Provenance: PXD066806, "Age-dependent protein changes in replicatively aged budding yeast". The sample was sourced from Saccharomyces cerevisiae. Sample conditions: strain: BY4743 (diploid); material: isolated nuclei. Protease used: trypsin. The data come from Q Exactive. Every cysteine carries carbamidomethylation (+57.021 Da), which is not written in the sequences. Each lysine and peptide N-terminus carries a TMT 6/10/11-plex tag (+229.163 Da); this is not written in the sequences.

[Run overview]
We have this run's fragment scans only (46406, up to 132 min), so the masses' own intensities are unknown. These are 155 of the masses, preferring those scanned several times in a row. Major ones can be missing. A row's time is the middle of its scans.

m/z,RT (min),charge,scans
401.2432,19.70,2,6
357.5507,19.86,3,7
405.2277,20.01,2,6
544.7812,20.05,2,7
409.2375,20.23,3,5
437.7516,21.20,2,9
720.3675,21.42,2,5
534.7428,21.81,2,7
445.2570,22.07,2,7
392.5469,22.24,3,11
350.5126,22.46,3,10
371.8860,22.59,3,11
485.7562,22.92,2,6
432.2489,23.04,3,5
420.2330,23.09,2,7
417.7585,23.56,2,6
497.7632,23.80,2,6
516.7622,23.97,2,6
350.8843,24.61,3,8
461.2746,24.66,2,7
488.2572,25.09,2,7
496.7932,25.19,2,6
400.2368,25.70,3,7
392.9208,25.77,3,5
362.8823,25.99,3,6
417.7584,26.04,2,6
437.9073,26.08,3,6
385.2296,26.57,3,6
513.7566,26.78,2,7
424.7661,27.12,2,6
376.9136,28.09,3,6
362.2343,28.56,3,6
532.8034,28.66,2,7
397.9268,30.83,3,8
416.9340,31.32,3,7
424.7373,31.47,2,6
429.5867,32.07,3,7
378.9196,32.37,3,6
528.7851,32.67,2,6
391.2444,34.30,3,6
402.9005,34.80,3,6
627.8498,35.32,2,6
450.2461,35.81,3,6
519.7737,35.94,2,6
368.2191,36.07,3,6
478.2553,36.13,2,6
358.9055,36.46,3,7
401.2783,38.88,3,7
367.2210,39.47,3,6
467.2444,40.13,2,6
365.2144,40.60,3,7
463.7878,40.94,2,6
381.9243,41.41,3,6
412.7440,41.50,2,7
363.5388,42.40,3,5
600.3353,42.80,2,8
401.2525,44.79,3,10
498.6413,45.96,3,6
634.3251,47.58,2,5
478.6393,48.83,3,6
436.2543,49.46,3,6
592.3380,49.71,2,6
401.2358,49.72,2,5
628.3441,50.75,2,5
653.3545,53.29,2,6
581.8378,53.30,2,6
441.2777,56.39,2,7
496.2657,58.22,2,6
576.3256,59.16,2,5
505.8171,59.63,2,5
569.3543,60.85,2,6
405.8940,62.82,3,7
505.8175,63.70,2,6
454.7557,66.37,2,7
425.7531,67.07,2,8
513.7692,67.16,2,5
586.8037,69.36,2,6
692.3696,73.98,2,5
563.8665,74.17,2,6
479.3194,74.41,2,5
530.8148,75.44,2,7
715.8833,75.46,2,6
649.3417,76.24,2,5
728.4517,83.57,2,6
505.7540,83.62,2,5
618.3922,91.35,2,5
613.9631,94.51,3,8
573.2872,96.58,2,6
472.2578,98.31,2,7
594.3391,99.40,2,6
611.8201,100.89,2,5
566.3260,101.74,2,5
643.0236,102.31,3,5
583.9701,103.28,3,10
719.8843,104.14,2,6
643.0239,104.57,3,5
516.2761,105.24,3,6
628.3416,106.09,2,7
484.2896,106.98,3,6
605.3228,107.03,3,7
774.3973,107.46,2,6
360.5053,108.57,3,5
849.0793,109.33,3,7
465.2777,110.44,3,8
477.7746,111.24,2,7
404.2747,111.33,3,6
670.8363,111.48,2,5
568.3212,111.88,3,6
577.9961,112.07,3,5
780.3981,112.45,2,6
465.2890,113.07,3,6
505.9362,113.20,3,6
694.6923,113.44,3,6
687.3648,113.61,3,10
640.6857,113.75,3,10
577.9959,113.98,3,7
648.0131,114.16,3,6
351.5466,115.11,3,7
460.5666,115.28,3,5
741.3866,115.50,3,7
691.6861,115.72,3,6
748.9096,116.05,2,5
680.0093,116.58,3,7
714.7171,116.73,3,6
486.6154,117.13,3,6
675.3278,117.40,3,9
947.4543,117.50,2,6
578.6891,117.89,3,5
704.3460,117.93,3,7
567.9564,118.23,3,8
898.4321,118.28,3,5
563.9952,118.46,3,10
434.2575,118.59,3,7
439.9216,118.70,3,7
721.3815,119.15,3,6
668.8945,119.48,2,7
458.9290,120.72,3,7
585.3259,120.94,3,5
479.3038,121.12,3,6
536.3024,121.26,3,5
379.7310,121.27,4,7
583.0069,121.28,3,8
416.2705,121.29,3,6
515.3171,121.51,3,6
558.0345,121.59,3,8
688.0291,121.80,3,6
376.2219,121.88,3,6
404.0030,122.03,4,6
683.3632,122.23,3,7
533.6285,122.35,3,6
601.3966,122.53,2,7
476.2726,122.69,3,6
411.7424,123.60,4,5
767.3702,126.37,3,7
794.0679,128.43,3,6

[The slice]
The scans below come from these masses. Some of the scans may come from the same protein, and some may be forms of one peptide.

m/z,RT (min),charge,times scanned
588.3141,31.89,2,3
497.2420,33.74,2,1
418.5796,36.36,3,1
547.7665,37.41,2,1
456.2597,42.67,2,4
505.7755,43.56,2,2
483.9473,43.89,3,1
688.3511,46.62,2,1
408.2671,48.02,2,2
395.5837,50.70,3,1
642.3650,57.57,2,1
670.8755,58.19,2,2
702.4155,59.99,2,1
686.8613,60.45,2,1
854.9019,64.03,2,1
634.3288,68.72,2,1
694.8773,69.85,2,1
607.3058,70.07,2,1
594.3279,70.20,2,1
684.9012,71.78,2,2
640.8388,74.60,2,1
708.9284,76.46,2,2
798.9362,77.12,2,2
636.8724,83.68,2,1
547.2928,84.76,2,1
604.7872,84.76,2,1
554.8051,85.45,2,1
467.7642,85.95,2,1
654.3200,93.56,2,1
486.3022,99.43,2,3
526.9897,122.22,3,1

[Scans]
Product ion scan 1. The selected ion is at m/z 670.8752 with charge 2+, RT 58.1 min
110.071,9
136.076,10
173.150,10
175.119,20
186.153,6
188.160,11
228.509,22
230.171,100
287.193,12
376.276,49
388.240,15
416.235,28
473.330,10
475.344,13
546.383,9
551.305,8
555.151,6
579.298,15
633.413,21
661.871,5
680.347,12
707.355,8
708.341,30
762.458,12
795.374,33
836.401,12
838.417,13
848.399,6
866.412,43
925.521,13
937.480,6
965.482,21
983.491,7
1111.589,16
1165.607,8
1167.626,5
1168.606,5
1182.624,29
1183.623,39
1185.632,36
ID: GEYESAVK
Match probability: 99%
Also possible: none in contention
Source protein: 26S proteasome regulatory subunit RPN2 (RPN2, P32565)
Explained peaks: y(1) +K at 376.276, y(2) +V at 475.344, y(3) +A at 546.383, y(4) +S at 633.413, y(5) +E at 762.458, y(6) +Y at 925.521, b(1) +G at 287.193, b(2) +E at 416.235, b(3) +Y at 579.298, b(4) +E at 708.341, b(5) +S at 795.374, b(6) +A at 866.412, b(7) +V at 965.482, b(6)-H2O at 848.399, a(2) at 388.240, a(3) at 551.305, a(4) at 680.347, a(6) at 838.417, a(7) at 937.480, precursor-H2O(2+) at 661.871, Y immonium at 136.076, cleaved tag at 230.171

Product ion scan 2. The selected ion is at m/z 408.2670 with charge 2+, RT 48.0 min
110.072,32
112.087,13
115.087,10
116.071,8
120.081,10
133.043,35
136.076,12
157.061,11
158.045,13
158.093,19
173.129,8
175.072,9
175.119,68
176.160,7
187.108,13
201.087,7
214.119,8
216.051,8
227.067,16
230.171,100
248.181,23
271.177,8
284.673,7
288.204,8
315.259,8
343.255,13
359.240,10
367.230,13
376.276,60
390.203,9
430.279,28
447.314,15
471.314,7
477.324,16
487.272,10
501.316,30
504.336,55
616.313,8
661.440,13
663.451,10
ID: no reliable match

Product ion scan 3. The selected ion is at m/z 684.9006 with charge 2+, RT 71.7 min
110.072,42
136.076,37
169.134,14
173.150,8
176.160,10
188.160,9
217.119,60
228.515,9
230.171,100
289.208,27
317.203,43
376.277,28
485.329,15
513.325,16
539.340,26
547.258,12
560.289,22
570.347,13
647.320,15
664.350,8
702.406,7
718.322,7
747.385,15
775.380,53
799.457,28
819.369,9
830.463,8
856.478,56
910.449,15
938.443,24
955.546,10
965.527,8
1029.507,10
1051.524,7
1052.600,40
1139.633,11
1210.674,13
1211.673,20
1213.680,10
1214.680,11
ID: SPVGPYYK
Match probability: 99%
Also possible: none in contention
Source protein: Branched-chain-amino-acid aminotransferase, mitochondrial (BAT1, P38891)
Explained peaks: y(1) +K at 376.277, y(2) +Y at 539.340, y(3) +Y at 702.406, y(4) +P at 799.457, y(5) +G at 856.478, y(6) +V at 955.546, y(7) +P at 1052.600, b(1) +S at 317.203, b(3) +PV at 513.325, b(4) +G at 570.347, b(6) +PY at 830.463, a(1) at 289.208, a(3) at 485.329, Y immonium at 136.076, cleaved tag at 230.171

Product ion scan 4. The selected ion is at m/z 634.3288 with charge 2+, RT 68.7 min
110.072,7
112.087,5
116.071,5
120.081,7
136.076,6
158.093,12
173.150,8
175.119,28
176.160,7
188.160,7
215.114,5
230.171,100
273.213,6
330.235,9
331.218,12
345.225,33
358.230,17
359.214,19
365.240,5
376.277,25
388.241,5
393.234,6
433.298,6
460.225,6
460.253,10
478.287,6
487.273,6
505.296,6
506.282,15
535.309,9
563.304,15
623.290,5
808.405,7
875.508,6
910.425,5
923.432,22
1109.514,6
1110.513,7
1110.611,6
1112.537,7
ID: QFSTDDLGR
Match probability: 99%
Also possible: none in contention
Source protein: DOCK-like protein 1 (DCK1, Q06409)
Explained peaks: y(1) +R at 175.119, y(3) +LG at 345.225, y(4) +D at 460.253, y(8) at 910.425, b(1) +Q at 358.230, b(2) +F at 505.296, b(5) +STD at 808.405, b(6) +D at 923.432, y(1)-NH3 at 158.093, y(2)-NH3 at 215.114, a(1) at 330.235, R-NH3 immonium at 112.087, F immonium at 120.081, cleaved tag at 230.171

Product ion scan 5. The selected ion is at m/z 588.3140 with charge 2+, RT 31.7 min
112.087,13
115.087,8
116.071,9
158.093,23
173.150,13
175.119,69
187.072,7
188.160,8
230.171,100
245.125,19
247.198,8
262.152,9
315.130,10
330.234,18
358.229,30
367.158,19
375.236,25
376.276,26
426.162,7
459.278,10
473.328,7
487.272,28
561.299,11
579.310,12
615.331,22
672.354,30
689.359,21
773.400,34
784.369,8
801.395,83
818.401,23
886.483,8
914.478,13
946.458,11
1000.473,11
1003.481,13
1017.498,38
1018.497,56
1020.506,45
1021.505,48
ID: QEQGEISR
Match probability: 99%
Also possible: none in contention
Source protein: T-complex protein 1 subunit theta (CCT8, P47079)
Explained peaks: y(1) +R at 175.119, y(2) +S at 262.152, y(3) +I at 375.236, y(5) +GE at 561.299, y(6) +Q at 689.359, y(7) +E at 818.401, b(1) +Q at 358.229, b(2) +E at 487.272, b(3) +Q at 615.331, b(4) +G at 672.354, b(5) +E at 801.395, b(6) +I at 914.478, y(1)-NH3 at 158.093, y(2)-NH3 at 245.125, b(5)-NH3 at 784.369, a(1) at 330.234, a(2) at 459.278, a(5) at 773.400, a(6) at 886.483, precursor-H2O(2+) at 579.310, int GE at 187.072, int EQG at 315.130, R-NH3 immonium at 112.087, cleaved tag at 230.171

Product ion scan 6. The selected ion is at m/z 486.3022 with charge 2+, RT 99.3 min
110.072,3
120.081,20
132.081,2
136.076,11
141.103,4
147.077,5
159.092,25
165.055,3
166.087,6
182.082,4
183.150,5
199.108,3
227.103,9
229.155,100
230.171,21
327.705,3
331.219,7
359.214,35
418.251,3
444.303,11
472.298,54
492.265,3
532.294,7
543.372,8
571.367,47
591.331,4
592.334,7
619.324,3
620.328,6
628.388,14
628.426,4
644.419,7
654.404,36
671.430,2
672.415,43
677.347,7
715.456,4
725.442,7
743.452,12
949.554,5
ID: ELVTAPL
Match probability: 95%
Also possible: none in contention
Source protein: Branched-chain-amino-acid aminotransferase, mitochondrial (BAT1, P38891) (or a close relative)
Explained peaks: y(2) +PL at 229.155, b(1) +E at 359.214, b(2) +L at 472.298, b(3) +V at 571.367, b(4) +T at 672.415, b(5) +A at 743.452, b(4)-H2O at 654.404, b(5)-H2O at 725.442, a(1) at 331.219, a(2) at 444.303, a(3) at 543.372, a(4) at 644.419, a(5) at 715.456, cleaved tag at 230.171

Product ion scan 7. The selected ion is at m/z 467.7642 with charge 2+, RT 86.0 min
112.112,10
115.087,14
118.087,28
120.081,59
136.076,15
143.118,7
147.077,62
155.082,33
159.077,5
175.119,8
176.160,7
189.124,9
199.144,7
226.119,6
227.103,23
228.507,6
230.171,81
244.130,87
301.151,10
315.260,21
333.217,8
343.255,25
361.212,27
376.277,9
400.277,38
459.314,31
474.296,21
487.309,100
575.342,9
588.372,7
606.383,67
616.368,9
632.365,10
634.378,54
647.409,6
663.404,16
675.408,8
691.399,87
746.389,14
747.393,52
ID: unidentified

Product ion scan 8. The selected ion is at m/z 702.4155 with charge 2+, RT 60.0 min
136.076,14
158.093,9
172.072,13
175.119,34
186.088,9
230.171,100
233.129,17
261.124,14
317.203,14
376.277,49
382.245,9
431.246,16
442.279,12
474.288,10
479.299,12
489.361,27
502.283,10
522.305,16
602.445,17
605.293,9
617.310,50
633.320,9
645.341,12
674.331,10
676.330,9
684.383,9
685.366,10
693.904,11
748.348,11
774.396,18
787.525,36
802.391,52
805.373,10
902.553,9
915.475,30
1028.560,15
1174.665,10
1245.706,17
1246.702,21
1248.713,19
ID: SNADGQIIK
Match probability: 99%
Also possible: none in contention
Source protein: T-complex protein 1 subunit theta (CCT8, P47079)
Explained peaks: y(1) +K at 376.277, y(2) +I at 489.361, y(3) +I at 602.445, y(5) +GQ at 787.525, y(6) +D at 902.553, b(1) +S at 317.203, b(2) +N at 431.246, b(3) +A at 502.283, b(4) +D at 617.310, b(5) +G at 674.331, b(6) +Q at 802.391, b(7) +I at 915.475, b(8) +I at 1028.560, a(3) at 474.288, a(6) at 774.396, precursor-NH3(2+) at 693.904, int NA-CO at 158.093, int NA at 186.088, cleaved tag at 230.171

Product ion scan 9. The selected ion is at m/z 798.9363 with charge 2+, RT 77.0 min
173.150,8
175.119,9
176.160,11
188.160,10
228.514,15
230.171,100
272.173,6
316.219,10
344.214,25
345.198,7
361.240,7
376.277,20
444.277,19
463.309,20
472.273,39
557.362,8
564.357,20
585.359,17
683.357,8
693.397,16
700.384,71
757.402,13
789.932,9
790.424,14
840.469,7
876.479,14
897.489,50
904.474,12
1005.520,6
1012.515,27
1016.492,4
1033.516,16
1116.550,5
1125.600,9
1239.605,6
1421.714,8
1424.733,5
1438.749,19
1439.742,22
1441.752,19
ID: NQLDGFETSK
Match probability: 99%
Also possible: none in contention
Source protein: 26S proteasome regulatory subunit 8 homolog (RPT6, Q01939)
Explained peaks: y(1) +K at 376.277, y(2) +S at 463.309, y(3) +T at 564.357, y(4) +E at 693.397, y(5) +F at 840.469, y(6) +G at 897.489, y(7) +D at 1012.515, y(8) +L at 1125.600, b(1) +N at 344.214, b(2) +Q at 472.273, b(3) +L at 585.359, b(4) +D at 700.384, b(5) +G at 757.402, b(6) +F at 904.474, b(7) +E at 1033.516, b(4)-NH3 at 683.357, b(7)-NH3 at 1016.492, b(8)-H2O at 1116.550, a(1) at 316.219, a(2) at 444.277, a(3) at 557.362, a(6) at 876.479, a(7) at 1005.520, precursor-H2O(2+) at 789.932, precursor-NH3(2+) at 790.424, cleaved tag at 230.171

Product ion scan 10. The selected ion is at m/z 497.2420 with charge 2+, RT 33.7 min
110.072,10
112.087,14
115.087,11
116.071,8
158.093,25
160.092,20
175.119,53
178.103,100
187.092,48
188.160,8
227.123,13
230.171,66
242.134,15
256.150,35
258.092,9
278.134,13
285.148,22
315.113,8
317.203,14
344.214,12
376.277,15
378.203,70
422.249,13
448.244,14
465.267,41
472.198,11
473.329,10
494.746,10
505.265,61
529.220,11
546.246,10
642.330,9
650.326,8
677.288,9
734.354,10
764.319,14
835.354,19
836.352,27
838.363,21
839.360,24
ID: SMGPCGR
Match probability: 95%
Also possible: none in contention
Source protein: T-complex protein 1 subunit theta (CCT8, P47079)
Explained peaks: y(1) +R at 175.119, y(5) at 546.246, y(6) +M at 677.288, b(1) +S at 317.203, b(2) +M at 448.244, b(3) +G at 505.265, y(1)-NH3 at 158.093, y(4)-NH3 at 472.198, y(5)-NH3 at 529.220, int GPC at 315.113, R-NH3 immonium at 112.087, cleaved tag at 230.171

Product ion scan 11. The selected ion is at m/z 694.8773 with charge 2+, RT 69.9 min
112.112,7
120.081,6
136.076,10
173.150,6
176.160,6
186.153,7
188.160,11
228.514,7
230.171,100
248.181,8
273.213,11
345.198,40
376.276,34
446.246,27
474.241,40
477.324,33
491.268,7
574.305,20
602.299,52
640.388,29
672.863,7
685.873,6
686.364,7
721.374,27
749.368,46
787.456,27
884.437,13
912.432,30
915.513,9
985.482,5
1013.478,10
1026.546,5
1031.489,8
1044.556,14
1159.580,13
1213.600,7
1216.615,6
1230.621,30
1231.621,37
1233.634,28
ID: DEQFYTK
Match probability: 99%
Also possible: none in contention
Source protein: 26S proteasome regulatory subunit RPN2 (RPN2, P32565)
Explained peaks: y(1) +K at 376.276, y(2) +T at 477.324, y(3) +Y at 640.388, y(4) +F at 787.456, y(5) +Q at 915.513, y(6) +E at 1044.556, b(1) +D at 345.198, b(2) +E at 474.241, b(3) +Q at 602.299, b(4) +F at 749.368, b(5) +Y at 912.432, b(6) +T at 1013.478, y(6)-H2O at 1026.546, a(2) at 446.246, a(3) at 574.305, a(4) at 721.374, a(5) at 884.437, a(6) at 985.482, precursor-H2O(2+) at 685.873, precursor-NH3(2+) at 686.364, F immonium at 120.081, Y immonium at 136.076, cleaved tag at 230.171

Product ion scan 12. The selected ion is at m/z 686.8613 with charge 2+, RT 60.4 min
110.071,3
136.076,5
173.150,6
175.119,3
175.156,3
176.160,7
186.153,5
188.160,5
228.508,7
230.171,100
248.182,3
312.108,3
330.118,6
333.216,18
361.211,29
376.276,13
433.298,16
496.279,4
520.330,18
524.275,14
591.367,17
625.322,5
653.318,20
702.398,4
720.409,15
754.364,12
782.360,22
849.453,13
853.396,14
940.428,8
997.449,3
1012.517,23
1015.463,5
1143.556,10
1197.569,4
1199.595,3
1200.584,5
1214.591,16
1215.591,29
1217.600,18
ID: MYEEASGK
Match probability: 99%
Also possible: none in contention
Source protein: 26S proteasome regulatory subunit RPN2 (RPN2, P32565)
Explained peaks: y(1) +K at 376.276, y(2) +G at 433.298, y(3) +S at 520.330, y(4) +A at 591.367, y(5) +E at 720.409, y(6) +E at 849.453, y(7) +Y at 1012.517, b(1) +M at 361.211, b(2) +Y at 524.275, b(3) +E at 653.318, b(4) +E at 782.360, b(5) +A at 853.396, b(6) +S at 940.428, b(7) +G at 997.449, y(5)-H2O at 702.398, a(1) at 333.216, a(2) at 496.279, a(3) at 625.322, a(4) at 754.364, Y immonium at 136.076, cleaved tag at 230.171

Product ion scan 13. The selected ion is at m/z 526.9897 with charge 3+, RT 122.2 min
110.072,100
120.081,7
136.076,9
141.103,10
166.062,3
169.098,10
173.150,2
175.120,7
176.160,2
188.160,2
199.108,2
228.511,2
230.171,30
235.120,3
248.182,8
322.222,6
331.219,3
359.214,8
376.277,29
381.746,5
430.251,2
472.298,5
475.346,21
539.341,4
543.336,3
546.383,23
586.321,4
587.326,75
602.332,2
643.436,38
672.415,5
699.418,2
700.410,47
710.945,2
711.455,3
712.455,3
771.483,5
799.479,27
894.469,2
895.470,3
ID: ELDIVHPAVK
Match probability: 99%
Also possible: none in contention
Source protein: T-complex protein 1 subunit theta (CCT8, P47079)
Explained peaks: y(1) +K at 376.277, y(2) +V at 475.346, y(3) +A at 546.383, y(4) +P at 643.436, y(4)(2+) at 322.222, b(1) +E at 359.214, b(2) +L at 472.298, b(3) +D at 587.326, b(4) +I at 700.410, b(5) +V at 799.479, a(1) at 331.219, a(4) at 672.415, a(5) at 771.483, int PA-CO at 141.103, int PA at 169.098, int HP at 235.120, H immonium at 110.072, cleaved tag at 230.171

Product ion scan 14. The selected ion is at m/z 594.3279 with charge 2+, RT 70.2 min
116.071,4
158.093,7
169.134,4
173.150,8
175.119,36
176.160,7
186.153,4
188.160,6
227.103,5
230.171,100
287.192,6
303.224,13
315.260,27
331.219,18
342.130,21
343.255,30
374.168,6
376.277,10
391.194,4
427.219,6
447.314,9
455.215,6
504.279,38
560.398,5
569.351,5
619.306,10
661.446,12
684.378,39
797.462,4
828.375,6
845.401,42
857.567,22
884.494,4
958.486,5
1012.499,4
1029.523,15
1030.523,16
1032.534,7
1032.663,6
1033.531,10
ID: LPEDISER
Match probability: 99%
Also possible: none in contention
Source protein: Uracil phosphoribosyltransferase (FUR1, P18562)
Explained peaks: y(1) +R at 175.119, y(3) +SE at 391.194, y(4) +I at 504.279, y(5) +D at 619.306, y(7) +PE at 845.401, b(1) +L at 343.255, b(3) +PE at 569.351, b(4) +D at 684.378, b(5) +I at 797.462, b(6) +S at 884.494, y(1)-NH3 at 158.093, y(3)-NH3 at 374.168, y(7)-NH3 at 828.375, a(1) at 315.260, int PE at 227.103, int PED at 342.130, int PEDI at 455.215, cleaved tag at 230.171

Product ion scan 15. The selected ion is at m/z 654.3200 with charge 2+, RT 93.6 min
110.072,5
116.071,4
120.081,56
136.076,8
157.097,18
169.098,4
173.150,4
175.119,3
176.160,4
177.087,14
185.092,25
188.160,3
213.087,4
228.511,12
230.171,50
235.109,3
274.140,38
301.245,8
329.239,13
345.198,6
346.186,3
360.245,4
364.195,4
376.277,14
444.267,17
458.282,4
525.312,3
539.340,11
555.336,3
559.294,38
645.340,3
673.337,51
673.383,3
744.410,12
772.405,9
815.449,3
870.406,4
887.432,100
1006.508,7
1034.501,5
ID: VDDNVDFPSA
Match probability: 99%
Also possible: none in contention
Source protein: 26S proteasome regulatory subunit RPN2 (RPN2, P32565)
Explained peaks: y(2) +SA at 177.087, y(3) +P at 274.140, b(1) +V at 329.239, b(2) +D at 444.267, b(3) +D at 559.294, b(4) +N at 673.337, b(5) +V at 772.405, b(6) +D at 887.432, b(7) +F at 1034.501, b(6)-NH3 at 870.406, a(1) at 301.245, a(4) at 645.340, a(5) at 744.410, a(7) at 1006.508, int PS-CO at 157.097, int PS at 185.092, F immonium at 120.081, cleaved tag at 230.171

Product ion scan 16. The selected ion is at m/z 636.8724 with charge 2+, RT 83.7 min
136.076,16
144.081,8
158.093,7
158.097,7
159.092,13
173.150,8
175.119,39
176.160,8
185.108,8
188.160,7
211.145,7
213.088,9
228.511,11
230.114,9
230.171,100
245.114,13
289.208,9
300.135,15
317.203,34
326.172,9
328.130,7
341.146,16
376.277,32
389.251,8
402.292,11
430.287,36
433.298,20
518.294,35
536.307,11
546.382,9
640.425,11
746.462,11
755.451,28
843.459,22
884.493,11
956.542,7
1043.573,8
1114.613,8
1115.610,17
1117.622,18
ID: SLPIDETLR
Match probability: 99%
Also possible: none in contention
Source protein: E3 ubiquitin-protein ligase PEP5 (PEP5, P12868)
Explained peaks: y(1) +R at 175.119, y(3) +TL at 389.251, y(4) +E at 518.294, y(7) +PID at 843.459, y(8) +L at 956.542, b(1) +S at 317.203, b(2) +L at 430.287, b(4) +PI at 640.425, b(5) +D at 755.451, b(6) +E at 884.493, y(1)-NH3 at 158.093, a(1) at 289.208, a(2) at 402.292, int PID at 326.172, cleaved tag at 230.171

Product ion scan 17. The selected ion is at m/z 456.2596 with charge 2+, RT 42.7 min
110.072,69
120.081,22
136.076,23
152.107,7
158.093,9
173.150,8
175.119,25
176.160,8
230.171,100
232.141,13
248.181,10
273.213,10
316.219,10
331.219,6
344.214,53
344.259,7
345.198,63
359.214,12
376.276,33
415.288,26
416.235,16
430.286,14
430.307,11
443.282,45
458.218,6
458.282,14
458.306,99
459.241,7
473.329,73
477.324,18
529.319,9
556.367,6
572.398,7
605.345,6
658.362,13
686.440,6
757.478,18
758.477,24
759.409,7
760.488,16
ID: unknown

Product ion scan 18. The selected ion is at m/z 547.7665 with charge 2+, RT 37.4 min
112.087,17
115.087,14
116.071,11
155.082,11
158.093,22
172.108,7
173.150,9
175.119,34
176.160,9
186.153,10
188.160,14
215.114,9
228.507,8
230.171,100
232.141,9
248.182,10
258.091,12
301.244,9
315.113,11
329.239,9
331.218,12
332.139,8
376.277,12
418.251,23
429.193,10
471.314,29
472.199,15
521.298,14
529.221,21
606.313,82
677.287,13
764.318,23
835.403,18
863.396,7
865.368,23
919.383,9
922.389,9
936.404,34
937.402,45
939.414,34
Against scan 10, this peptide measures about 101.05 Da heavier. Recurring here: scan 10's y(1) and y(6). Shifted by that mass: that scan's b(1) to 418.251 (b(2) here), b(3) to 606.313 (b(4) here).
ID: TSMGPCGR
Match probability: 98%
Also possible: none in contention
Source protein: T-complex protein 1 subunit theta (CCT8, P47079)
Explained peaks: y(1) +R at 175.119, y(2) +G at 232.141, y(6) at 677.287, y(7) +S at 764.318, b(1) +T at 331.218, b(2) +S at 418.251, b(4) +MG at 606.313, b(6) +PC at 863.396, y(1)-NH3 at 158.093, y(2)-NH3 at 215.114, y(4)-NH3 at 472.199, y(5)-NH3 at 529.221, a(3) at 521.298, a(6) at 835.403, int GPC at 315.113, R-NH3 immonium at 112.087, cleaved tag at 230.171

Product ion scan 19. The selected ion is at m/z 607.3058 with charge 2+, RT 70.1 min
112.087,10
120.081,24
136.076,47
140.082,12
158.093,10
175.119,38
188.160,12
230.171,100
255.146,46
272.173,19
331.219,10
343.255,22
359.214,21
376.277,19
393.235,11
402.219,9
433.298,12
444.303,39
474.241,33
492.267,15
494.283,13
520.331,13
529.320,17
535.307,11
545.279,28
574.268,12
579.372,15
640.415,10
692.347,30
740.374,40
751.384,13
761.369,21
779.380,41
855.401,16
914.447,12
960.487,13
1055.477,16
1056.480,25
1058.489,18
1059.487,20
ID: EDAFSYPR
Match probability: 99%
Also possible: none in contention
Source protein: 26S proteasome regulatory subunit RPN2 (RPN2, P32565)
Explained peaks: y(1) +R at 175.119, y(2) +P at 272.173, y(6) at 740.374, y(7) +D at 855.401, b(1) +E at 359.214, b(2) +D at 474.241, b(3) +A at 545.279, b(4) +F at 692.347, b(5) +S at 779.380, y(1)-NH3 at 158.093, y(2)-NH3 at 255.146, b(5)-H2O at 761.369, a(1) at 331.219, a(5) at 751.384, R-NH3 immonium at 112.087, F immonium at 120.081, Y immonium at 136.076, cleaved tag at 230.171

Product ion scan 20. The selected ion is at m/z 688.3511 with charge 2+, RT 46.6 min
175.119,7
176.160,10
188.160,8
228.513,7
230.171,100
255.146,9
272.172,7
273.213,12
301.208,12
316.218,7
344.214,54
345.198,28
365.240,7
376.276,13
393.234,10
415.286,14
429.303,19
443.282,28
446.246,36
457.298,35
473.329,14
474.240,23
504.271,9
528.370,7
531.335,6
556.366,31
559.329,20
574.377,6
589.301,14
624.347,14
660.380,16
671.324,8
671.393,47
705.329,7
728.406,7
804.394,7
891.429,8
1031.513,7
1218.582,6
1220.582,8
ID: DSSEGVSVNPR
Match probability: 99%
Also possible: none in contention
Source protein: DOCK-like protein 1 (DCK1, Q06409)
Explained peaks: y(1) +R at 175.119, y(2) +P at 272.172, y(7) at 728.406, y(10) +SSE at 1031.513, b(1) +D at 345.198, b(5) at 705.329, b(6) +V at 804.394, b(7) +S at 891.429, y(2)-NH3 at 255.146, cleaved tag at 230.171

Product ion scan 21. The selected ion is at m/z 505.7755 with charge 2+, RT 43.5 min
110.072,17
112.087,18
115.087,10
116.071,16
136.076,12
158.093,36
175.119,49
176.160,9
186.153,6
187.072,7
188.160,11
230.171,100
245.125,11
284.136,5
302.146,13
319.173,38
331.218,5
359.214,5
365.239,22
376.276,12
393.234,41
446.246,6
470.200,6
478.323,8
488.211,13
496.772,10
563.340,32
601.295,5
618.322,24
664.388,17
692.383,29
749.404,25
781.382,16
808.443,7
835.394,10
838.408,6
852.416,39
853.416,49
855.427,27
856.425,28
ID: YIGEGSR
Match probability: 95%
Also possible: none in contention
Source protein: 26S proteasome regulatory subunit 8 homolog (RPT6, Q01939)
Explained peaks: y(1) +R at 175.119, y(3) +GS at 319.173, y(6) +IGE at 618.322, b(1) +Y at 393.234, b(3) +IG at 563.340, b(4) +E at 692.383, b(5) +G at 749.404, y(1)-NH3 at 158.093, y(2)-NH3 at 245.125, y(3)-NH3 at 302.146, y(5)-NH3 at 488.211, y(6)-NH3 at 601.295, a(1) at 365.239, a(2) at 478.323, a(4) at 664.388, precursor-H2O(2+) at 496.772, int GE at 187.072, R-NH3 immonium at 112.087, Y immonium at 136.076, cleaved tag at 230.171

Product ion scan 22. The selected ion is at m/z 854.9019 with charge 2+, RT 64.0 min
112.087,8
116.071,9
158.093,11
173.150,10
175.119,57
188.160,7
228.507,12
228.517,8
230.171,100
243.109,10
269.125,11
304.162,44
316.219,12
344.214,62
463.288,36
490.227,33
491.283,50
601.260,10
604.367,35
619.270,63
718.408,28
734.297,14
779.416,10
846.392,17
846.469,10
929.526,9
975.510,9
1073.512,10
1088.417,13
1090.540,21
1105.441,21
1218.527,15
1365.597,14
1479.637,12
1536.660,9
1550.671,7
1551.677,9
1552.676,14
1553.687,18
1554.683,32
ID: NFINQEDEGEER
Match probability: 99%
Also possible: none in contention
Source protein: DNA-directed RNA polymerase III subunit RPC9 (RPC17, P47076)
Explained peaks: y(1) +R at 175.119, y(2) +E at 304.162, y(4) +GE at 490.227, y(5) +E at 619.270, y(6) +D at 734.297, y(9) +NQE at 1105.441, y(10) +I at 1218.527, y(11) +F at 1365.597, b(1) +N at 344.214, b(2) +F at 491.283, b(3) +I at 604.367, b(4) +N at 718.408, b(5) +Q at 846.469, b(6) +E at 975.510, b(7) +D at 1090.540, y(1)-NH3 at 158.093, y(5)-H2O at 601.260, y(9)-NH3 at 1088.417, b(7)-NH3 at 1073.512, a(1) at 316.219, a(2) at 463.288, precursor-NH3(2+) at 846.392, int NQ at 243.109, R-NH3 immonium at 112.087, cleaved tag at 230.171

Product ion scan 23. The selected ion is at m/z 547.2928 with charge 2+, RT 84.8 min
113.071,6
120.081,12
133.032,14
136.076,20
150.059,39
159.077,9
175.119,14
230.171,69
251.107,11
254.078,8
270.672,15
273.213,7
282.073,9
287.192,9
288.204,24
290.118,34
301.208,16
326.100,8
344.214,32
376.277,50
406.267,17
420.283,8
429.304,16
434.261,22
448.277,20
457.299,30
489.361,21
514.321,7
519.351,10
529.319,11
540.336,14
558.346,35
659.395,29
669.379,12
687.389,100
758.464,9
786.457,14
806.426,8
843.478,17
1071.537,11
ID: NITEVGTM
Match probability: 99%
Also possible: none in contention
Source protein: Branched-chain-amino-acid aminotransferase, mitochondrial (BAT1, P38891) (or a close relative)
Explained peaks: y(1) +M at 150.059, y(2) +T at 251.107, b(1) +N at 344.214, b(2) +I at 457.299, b(3) +T at 558.346, b(4) +E at 687.389, b(5) +V at 786.457, b(6) +G at 843.478, y(3)-H2O at 290.118, b(3)-H2O at 540.336, b(4)-H2O at 669.379, a(2) at 429.304, a(4) at 659.395, a(5) at 758.464, int GT at 159.077, cleaved tag at 230.171

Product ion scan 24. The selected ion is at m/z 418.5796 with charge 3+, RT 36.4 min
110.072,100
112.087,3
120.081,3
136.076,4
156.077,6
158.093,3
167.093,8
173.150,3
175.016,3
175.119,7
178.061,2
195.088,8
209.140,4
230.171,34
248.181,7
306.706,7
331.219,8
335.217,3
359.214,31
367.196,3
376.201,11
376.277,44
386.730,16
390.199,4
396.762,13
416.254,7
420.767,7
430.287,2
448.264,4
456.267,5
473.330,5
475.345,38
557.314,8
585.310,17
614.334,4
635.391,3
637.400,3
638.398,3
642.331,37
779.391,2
ID: EPEGHVK
Match probability: 99%
Also possible: none in contention
Source protein: T-complex protein 1 subunit theta (CCT8, P47079)
Explained peaks: y(1) +K at 376.277, y(2) +V at 475.345, y(3)(2+) +H at 306.706, y(4)(2+) +G at 335.217, y(6)(2+) +PE at 448.264, b(1) +E at 359.214, b(2) +P at 456.267, b(3) +E at 585.310, b(4) +G at 642.331, b(5) +H at 779.391, b(5)(2+) at 390.199, a(1) at 331.219, a(3) at 557.314, a(4) at 614.334, int GH-CO at 167.093, int GH at 195.088, H immonium at 110.072, cleaved tag at 230.171

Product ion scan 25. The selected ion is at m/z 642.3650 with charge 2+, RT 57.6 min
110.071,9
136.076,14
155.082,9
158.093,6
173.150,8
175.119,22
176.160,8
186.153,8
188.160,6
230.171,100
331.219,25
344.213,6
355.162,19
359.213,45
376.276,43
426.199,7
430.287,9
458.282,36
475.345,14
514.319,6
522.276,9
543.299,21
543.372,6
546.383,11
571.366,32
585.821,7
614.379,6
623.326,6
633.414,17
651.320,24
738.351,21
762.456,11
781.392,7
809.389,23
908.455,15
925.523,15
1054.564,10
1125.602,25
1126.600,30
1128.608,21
Against scan 1, this peptide measures about 57.02 Da lighter. The peaks in common include that scan's y(1), y(2), y(3), y(4), y(5) and y(6). Shifted by that mass: that scan's b(2) to 359.213 (b(1) here), b(3) to 522.276 (b(2) here), b(4) to 651.320 (b(3) here), b(5) to 738.351 (b(4) here), b(6) to 809.389 (b(5) here).
ID: EYESAVK
Match probability: 99%
Also possible: none in contention
Source protein: 26S proteasome regulatory subunit RPN2 (RPN2, P32565)
Explained peaks: y(1) +K at 376.276, y(2) +V at 475.345, y(3) +A at 546.383, y(4) +S at 633.414, y(5) +E at 762.456, y(6) +Y at 925.523, b(1) +E at 359.213, b(2) +Y at 522.276, b(3) +E at 651.320, b(4) +S at 738.351, b(5) +A at 809.389, b(6) +V at 908.455, a(1) at 331.219, a(3) at 623.326, a(5) at 781.392, Y immonium at 136.076, cleaved tag at 230.171

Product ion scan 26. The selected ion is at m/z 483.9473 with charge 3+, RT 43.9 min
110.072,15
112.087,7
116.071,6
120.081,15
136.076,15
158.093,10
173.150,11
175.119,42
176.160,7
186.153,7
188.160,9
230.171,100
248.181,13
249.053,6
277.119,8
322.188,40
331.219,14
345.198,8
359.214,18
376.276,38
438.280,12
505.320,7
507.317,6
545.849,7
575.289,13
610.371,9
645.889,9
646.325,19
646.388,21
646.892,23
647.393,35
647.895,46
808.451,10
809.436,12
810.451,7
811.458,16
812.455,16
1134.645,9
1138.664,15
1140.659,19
ID: TEDTEIKR
Match probability: 45%
Also possible: none in contention
Source protein: E3 ubiquitin-protein ligase PEP5 (PEP5, P12868), if the peptide is right
Explained peaks: y(1) +R at 175.119, y(5)(2+) at 438.280, b(1) +T at 331.219, b(3) +ED at 575.289, y(1)-NH3 at 158.093, R-NH3 immonium at 112.087, cleaved tag at 230.171

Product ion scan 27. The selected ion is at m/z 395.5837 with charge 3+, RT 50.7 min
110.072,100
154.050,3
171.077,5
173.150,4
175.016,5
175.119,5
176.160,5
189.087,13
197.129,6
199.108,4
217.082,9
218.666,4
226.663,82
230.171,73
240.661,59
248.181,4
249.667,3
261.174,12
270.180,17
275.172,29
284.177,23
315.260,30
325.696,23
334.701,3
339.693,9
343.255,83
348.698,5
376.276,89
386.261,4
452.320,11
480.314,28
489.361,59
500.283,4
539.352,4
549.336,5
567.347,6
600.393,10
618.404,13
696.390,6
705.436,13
ID: no peptide assigned

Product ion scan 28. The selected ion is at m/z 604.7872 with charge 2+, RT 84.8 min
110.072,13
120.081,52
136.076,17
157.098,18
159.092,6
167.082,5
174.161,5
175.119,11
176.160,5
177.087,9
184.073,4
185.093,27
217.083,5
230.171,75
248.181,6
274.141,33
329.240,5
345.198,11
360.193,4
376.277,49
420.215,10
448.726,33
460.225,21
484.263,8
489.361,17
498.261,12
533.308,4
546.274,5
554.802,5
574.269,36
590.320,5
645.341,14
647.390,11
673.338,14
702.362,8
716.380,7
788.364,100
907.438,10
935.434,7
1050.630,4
Against scan 15, this peptide measures about 99.07 Da lighter. Shared peaks include scan 15's y(2) and y(3). Moved by the same mass: scan 15's b(2) to 345.198 (b(1) here), b(3) to 460.225 (b(2) here), b(4) to 574.269 (b(3) here), b(5) to 673.338 (b(4) here), b(6) to 788.364 (b(5) here).
ID: DDNVDFPSA
Match probability: 99%
Also possible: none in contention
Source protein: 26S proteasome regulatory subunit RPN2 (RPN2, P32565)
Explained peaks: y(2) +SA at 177.087, y(3) +P at 274.141, b(1) +D at 345.198, b(2) +D at 460.225, b(3) +N at 574.269, b(4) +V at 673.338, b(5) +D at 788.364, b(6) +F at 935.434, a(3) at 546.274, a(4) at 645.341, a(6) at 907.438, int PS-CO at 157.098, int PS-H2O at 167.082, int PS at 185.093, F immonium at 120.081, cleaved tag at 230.171

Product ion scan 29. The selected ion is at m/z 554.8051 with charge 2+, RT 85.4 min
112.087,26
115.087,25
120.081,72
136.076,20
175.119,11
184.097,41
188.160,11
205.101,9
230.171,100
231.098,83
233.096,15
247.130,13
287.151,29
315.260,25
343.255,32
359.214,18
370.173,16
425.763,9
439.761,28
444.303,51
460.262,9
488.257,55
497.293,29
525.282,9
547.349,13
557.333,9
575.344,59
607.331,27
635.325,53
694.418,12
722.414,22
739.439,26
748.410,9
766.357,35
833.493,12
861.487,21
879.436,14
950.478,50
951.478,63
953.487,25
ID: ITMFRPD
Match probability: 95%
Also possible: none in contention
Source protein: Branched-chain-amino-acid aminotransferase, mitochondrial (BAT1, P38891) (or a close relative)
Explained peaks: y(2) +PD at 231.098, y(6) at 766.357, b(1) +I at 343.255, b(2) +T at 444.303, b(3) +M at 575.344, b(4) +F at 722.414, b(5)(2+) +R at 439.761, y(3)-NH3 at 370.173, b(3)-H2O at 557.333, b(5)-NH3 at 861.487, a(1) at 315.260, a(3) at 547.349, a(4) at 694.418, R-NH3 immonium at 112.087, F immonium at 120.081, cleaved tag at 230.171

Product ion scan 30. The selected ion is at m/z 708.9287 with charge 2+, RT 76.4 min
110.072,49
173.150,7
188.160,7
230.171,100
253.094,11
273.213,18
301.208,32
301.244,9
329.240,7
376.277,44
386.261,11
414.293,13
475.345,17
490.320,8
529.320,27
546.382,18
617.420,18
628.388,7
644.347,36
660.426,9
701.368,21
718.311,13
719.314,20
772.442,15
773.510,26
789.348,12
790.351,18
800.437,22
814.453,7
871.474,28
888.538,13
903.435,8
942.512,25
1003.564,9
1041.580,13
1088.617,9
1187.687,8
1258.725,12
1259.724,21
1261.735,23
ID: AIDDGVAAVK
Match probability: 99%
Also possible: none in contention
Source protein: T-complex protein 1 subunit theta (CCT8, P47079)
Explained peaks: y(1) +K at 376.277, y(2) +V at 475.345, y(3) +A at 546.382, y(4) +A at 617.420, y(6) +GV at 773.510, y(7) +D at 888.538, y(8) +D at 1003.564, b(1) +A at 301.208, b(2) +I at 414.293, b(3) +D at 529.320, b(4) +D at 644.347, b(5) +G at 701.368, b(6) +V at 800.437, b(7) +A at 871.474, b(8) +A at 942.512, b(9) +V at 1041.580, a(1) at 273.213, a(6) at 772.442, cleaved tag at 230.171

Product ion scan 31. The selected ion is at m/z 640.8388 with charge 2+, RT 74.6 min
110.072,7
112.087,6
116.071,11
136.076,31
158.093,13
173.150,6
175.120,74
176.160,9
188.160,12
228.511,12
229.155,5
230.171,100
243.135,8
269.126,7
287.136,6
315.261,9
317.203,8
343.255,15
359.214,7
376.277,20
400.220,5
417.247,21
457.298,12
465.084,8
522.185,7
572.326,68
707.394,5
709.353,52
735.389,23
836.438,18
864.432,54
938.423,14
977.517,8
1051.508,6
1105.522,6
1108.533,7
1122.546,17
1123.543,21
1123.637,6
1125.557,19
ID: LNDYELER
Match probability: 99%
Also possible: none in contention
Source protein: DOCK-like protein 1 (DCK1, Q06409)
Explained peaks: y(1) +R at 175.120, y(3) +LE at 417.247, y(5) +YE at 709.353, y(7) +ND at 938.423, b(1) +L at 343.255, b(2) +N at 457.298, b(3) +D at 572.326, b(4) +Y at 735.389, b(5) +E at 864.432, b(6) +L at 977.517, y(1)-NH3 at 158.093, y(2)-NH3 at 287.136, y(3)-NH3 at 400.220, a(1) at 315.261, a(4) at 707.394, a(5) at 836.438, int EL at 243.135, int NDYE at 522.185, R-NH3 immonium at 112.087, Y immonium at 136.076, cleaved tag at 230.171

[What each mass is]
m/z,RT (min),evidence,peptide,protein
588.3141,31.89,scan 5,QEQGEISR,CCT8
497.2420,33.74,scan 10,SMGPCGR,CCT8
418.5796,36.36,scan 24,EPEGHVK,CCT8
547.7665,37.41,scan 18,TSMGPCGR,CCT8
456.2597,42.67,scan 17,unassigned,-
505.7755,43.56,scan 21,YIGEGSR,RPT6
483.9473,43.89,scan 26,TEDTEIKR (only a guess),"PEP5, if the peptide is right"
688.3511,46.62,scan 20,DSSEGVSVNPR,DCK1
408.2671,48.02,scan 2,unassigned,-
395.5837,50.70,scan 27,unassigned,-
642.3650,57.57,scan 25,EYESAVK,RPN2
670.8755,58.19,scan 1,GEYESAVK,RPN2
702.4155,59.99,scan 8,SNADGQIIK,CCT8
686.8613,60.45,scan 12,MYEEASGK,RPN2
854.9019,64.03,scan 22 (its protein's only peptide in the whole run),NFINQEDEGEER,RPC17 (rests on one peptide)
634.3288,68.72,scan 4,QFSTDDLGR,DCK1
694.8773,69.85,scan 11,DEQFYTK,RPN2
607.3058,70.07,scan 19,EDAFSYPR,RPN2
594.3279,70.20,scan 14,LPEDISER,FUR1
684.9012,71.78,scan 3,SPVGPYYK,BAT1
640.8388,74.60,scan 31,LNDYELER,DCK1
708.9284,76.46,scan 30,AIDDGVAAVK,CCT8
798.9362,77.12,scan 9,NQLDGFETSK,RPT6
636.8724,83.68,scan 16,SLPIDETLR,PEP5
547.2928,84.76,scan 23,NITEVGTM,BAT1 (or a close relative)
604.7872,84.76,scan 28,DDNVDFPSA,RPN2
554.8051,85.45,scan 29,ITMFRPD,BAT1 (or a close relative)
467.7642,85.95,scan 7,unassigned,-
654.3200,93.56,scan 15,VDDNVDFPSA,RPN2
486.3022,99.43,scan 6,ELVTAPL,BAT1 (or a close relative)
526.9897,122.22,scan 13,ELDIVHPAVK,CCT8

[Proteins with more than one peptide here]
- Scans 1, 11, 12, 15, 19, 25 and 28: 7 peptides of 26S proteasome regulatory subunit RPN2 (RPN2, P32565). These scans cover residues 73-80, 120-126, 779-794 and 936-945 of its 945 residues.
- Scans 3, 6, 23 and 29: 4 peptides of Branched-chain-amino-acid aminotransferase, mitochondrial (BAT1, P38891). These scans cover residues 106-112, 186-193, 251-258 and 273-279 of its 393 residues. 3 of the peptides could also come from a close relative.
- Scans 4, 20 and 31: 3 peptides of DOCK-like protein 1 (DCK1, Q06409). These scans cover residues 513-523, 1341-1348 and 1761-1769 of its 1932 residues.
- Scans 5, 8, 10, 13, 18, 24 and 30: 7 peptides of T-complex protein 1 subunit theta (CCT8, P47079). These scans cover residues 22-30, 44-51, 74-83, 231-237, 373-380 and 400-409 of its 568 residues.
- Scans 9 and 21: 2 peptides of 26S proteasome regulatory subunit 8 homolog (RPT6, Q01939). These scans cover residues 222-228 and 277-286 of its 405 residues.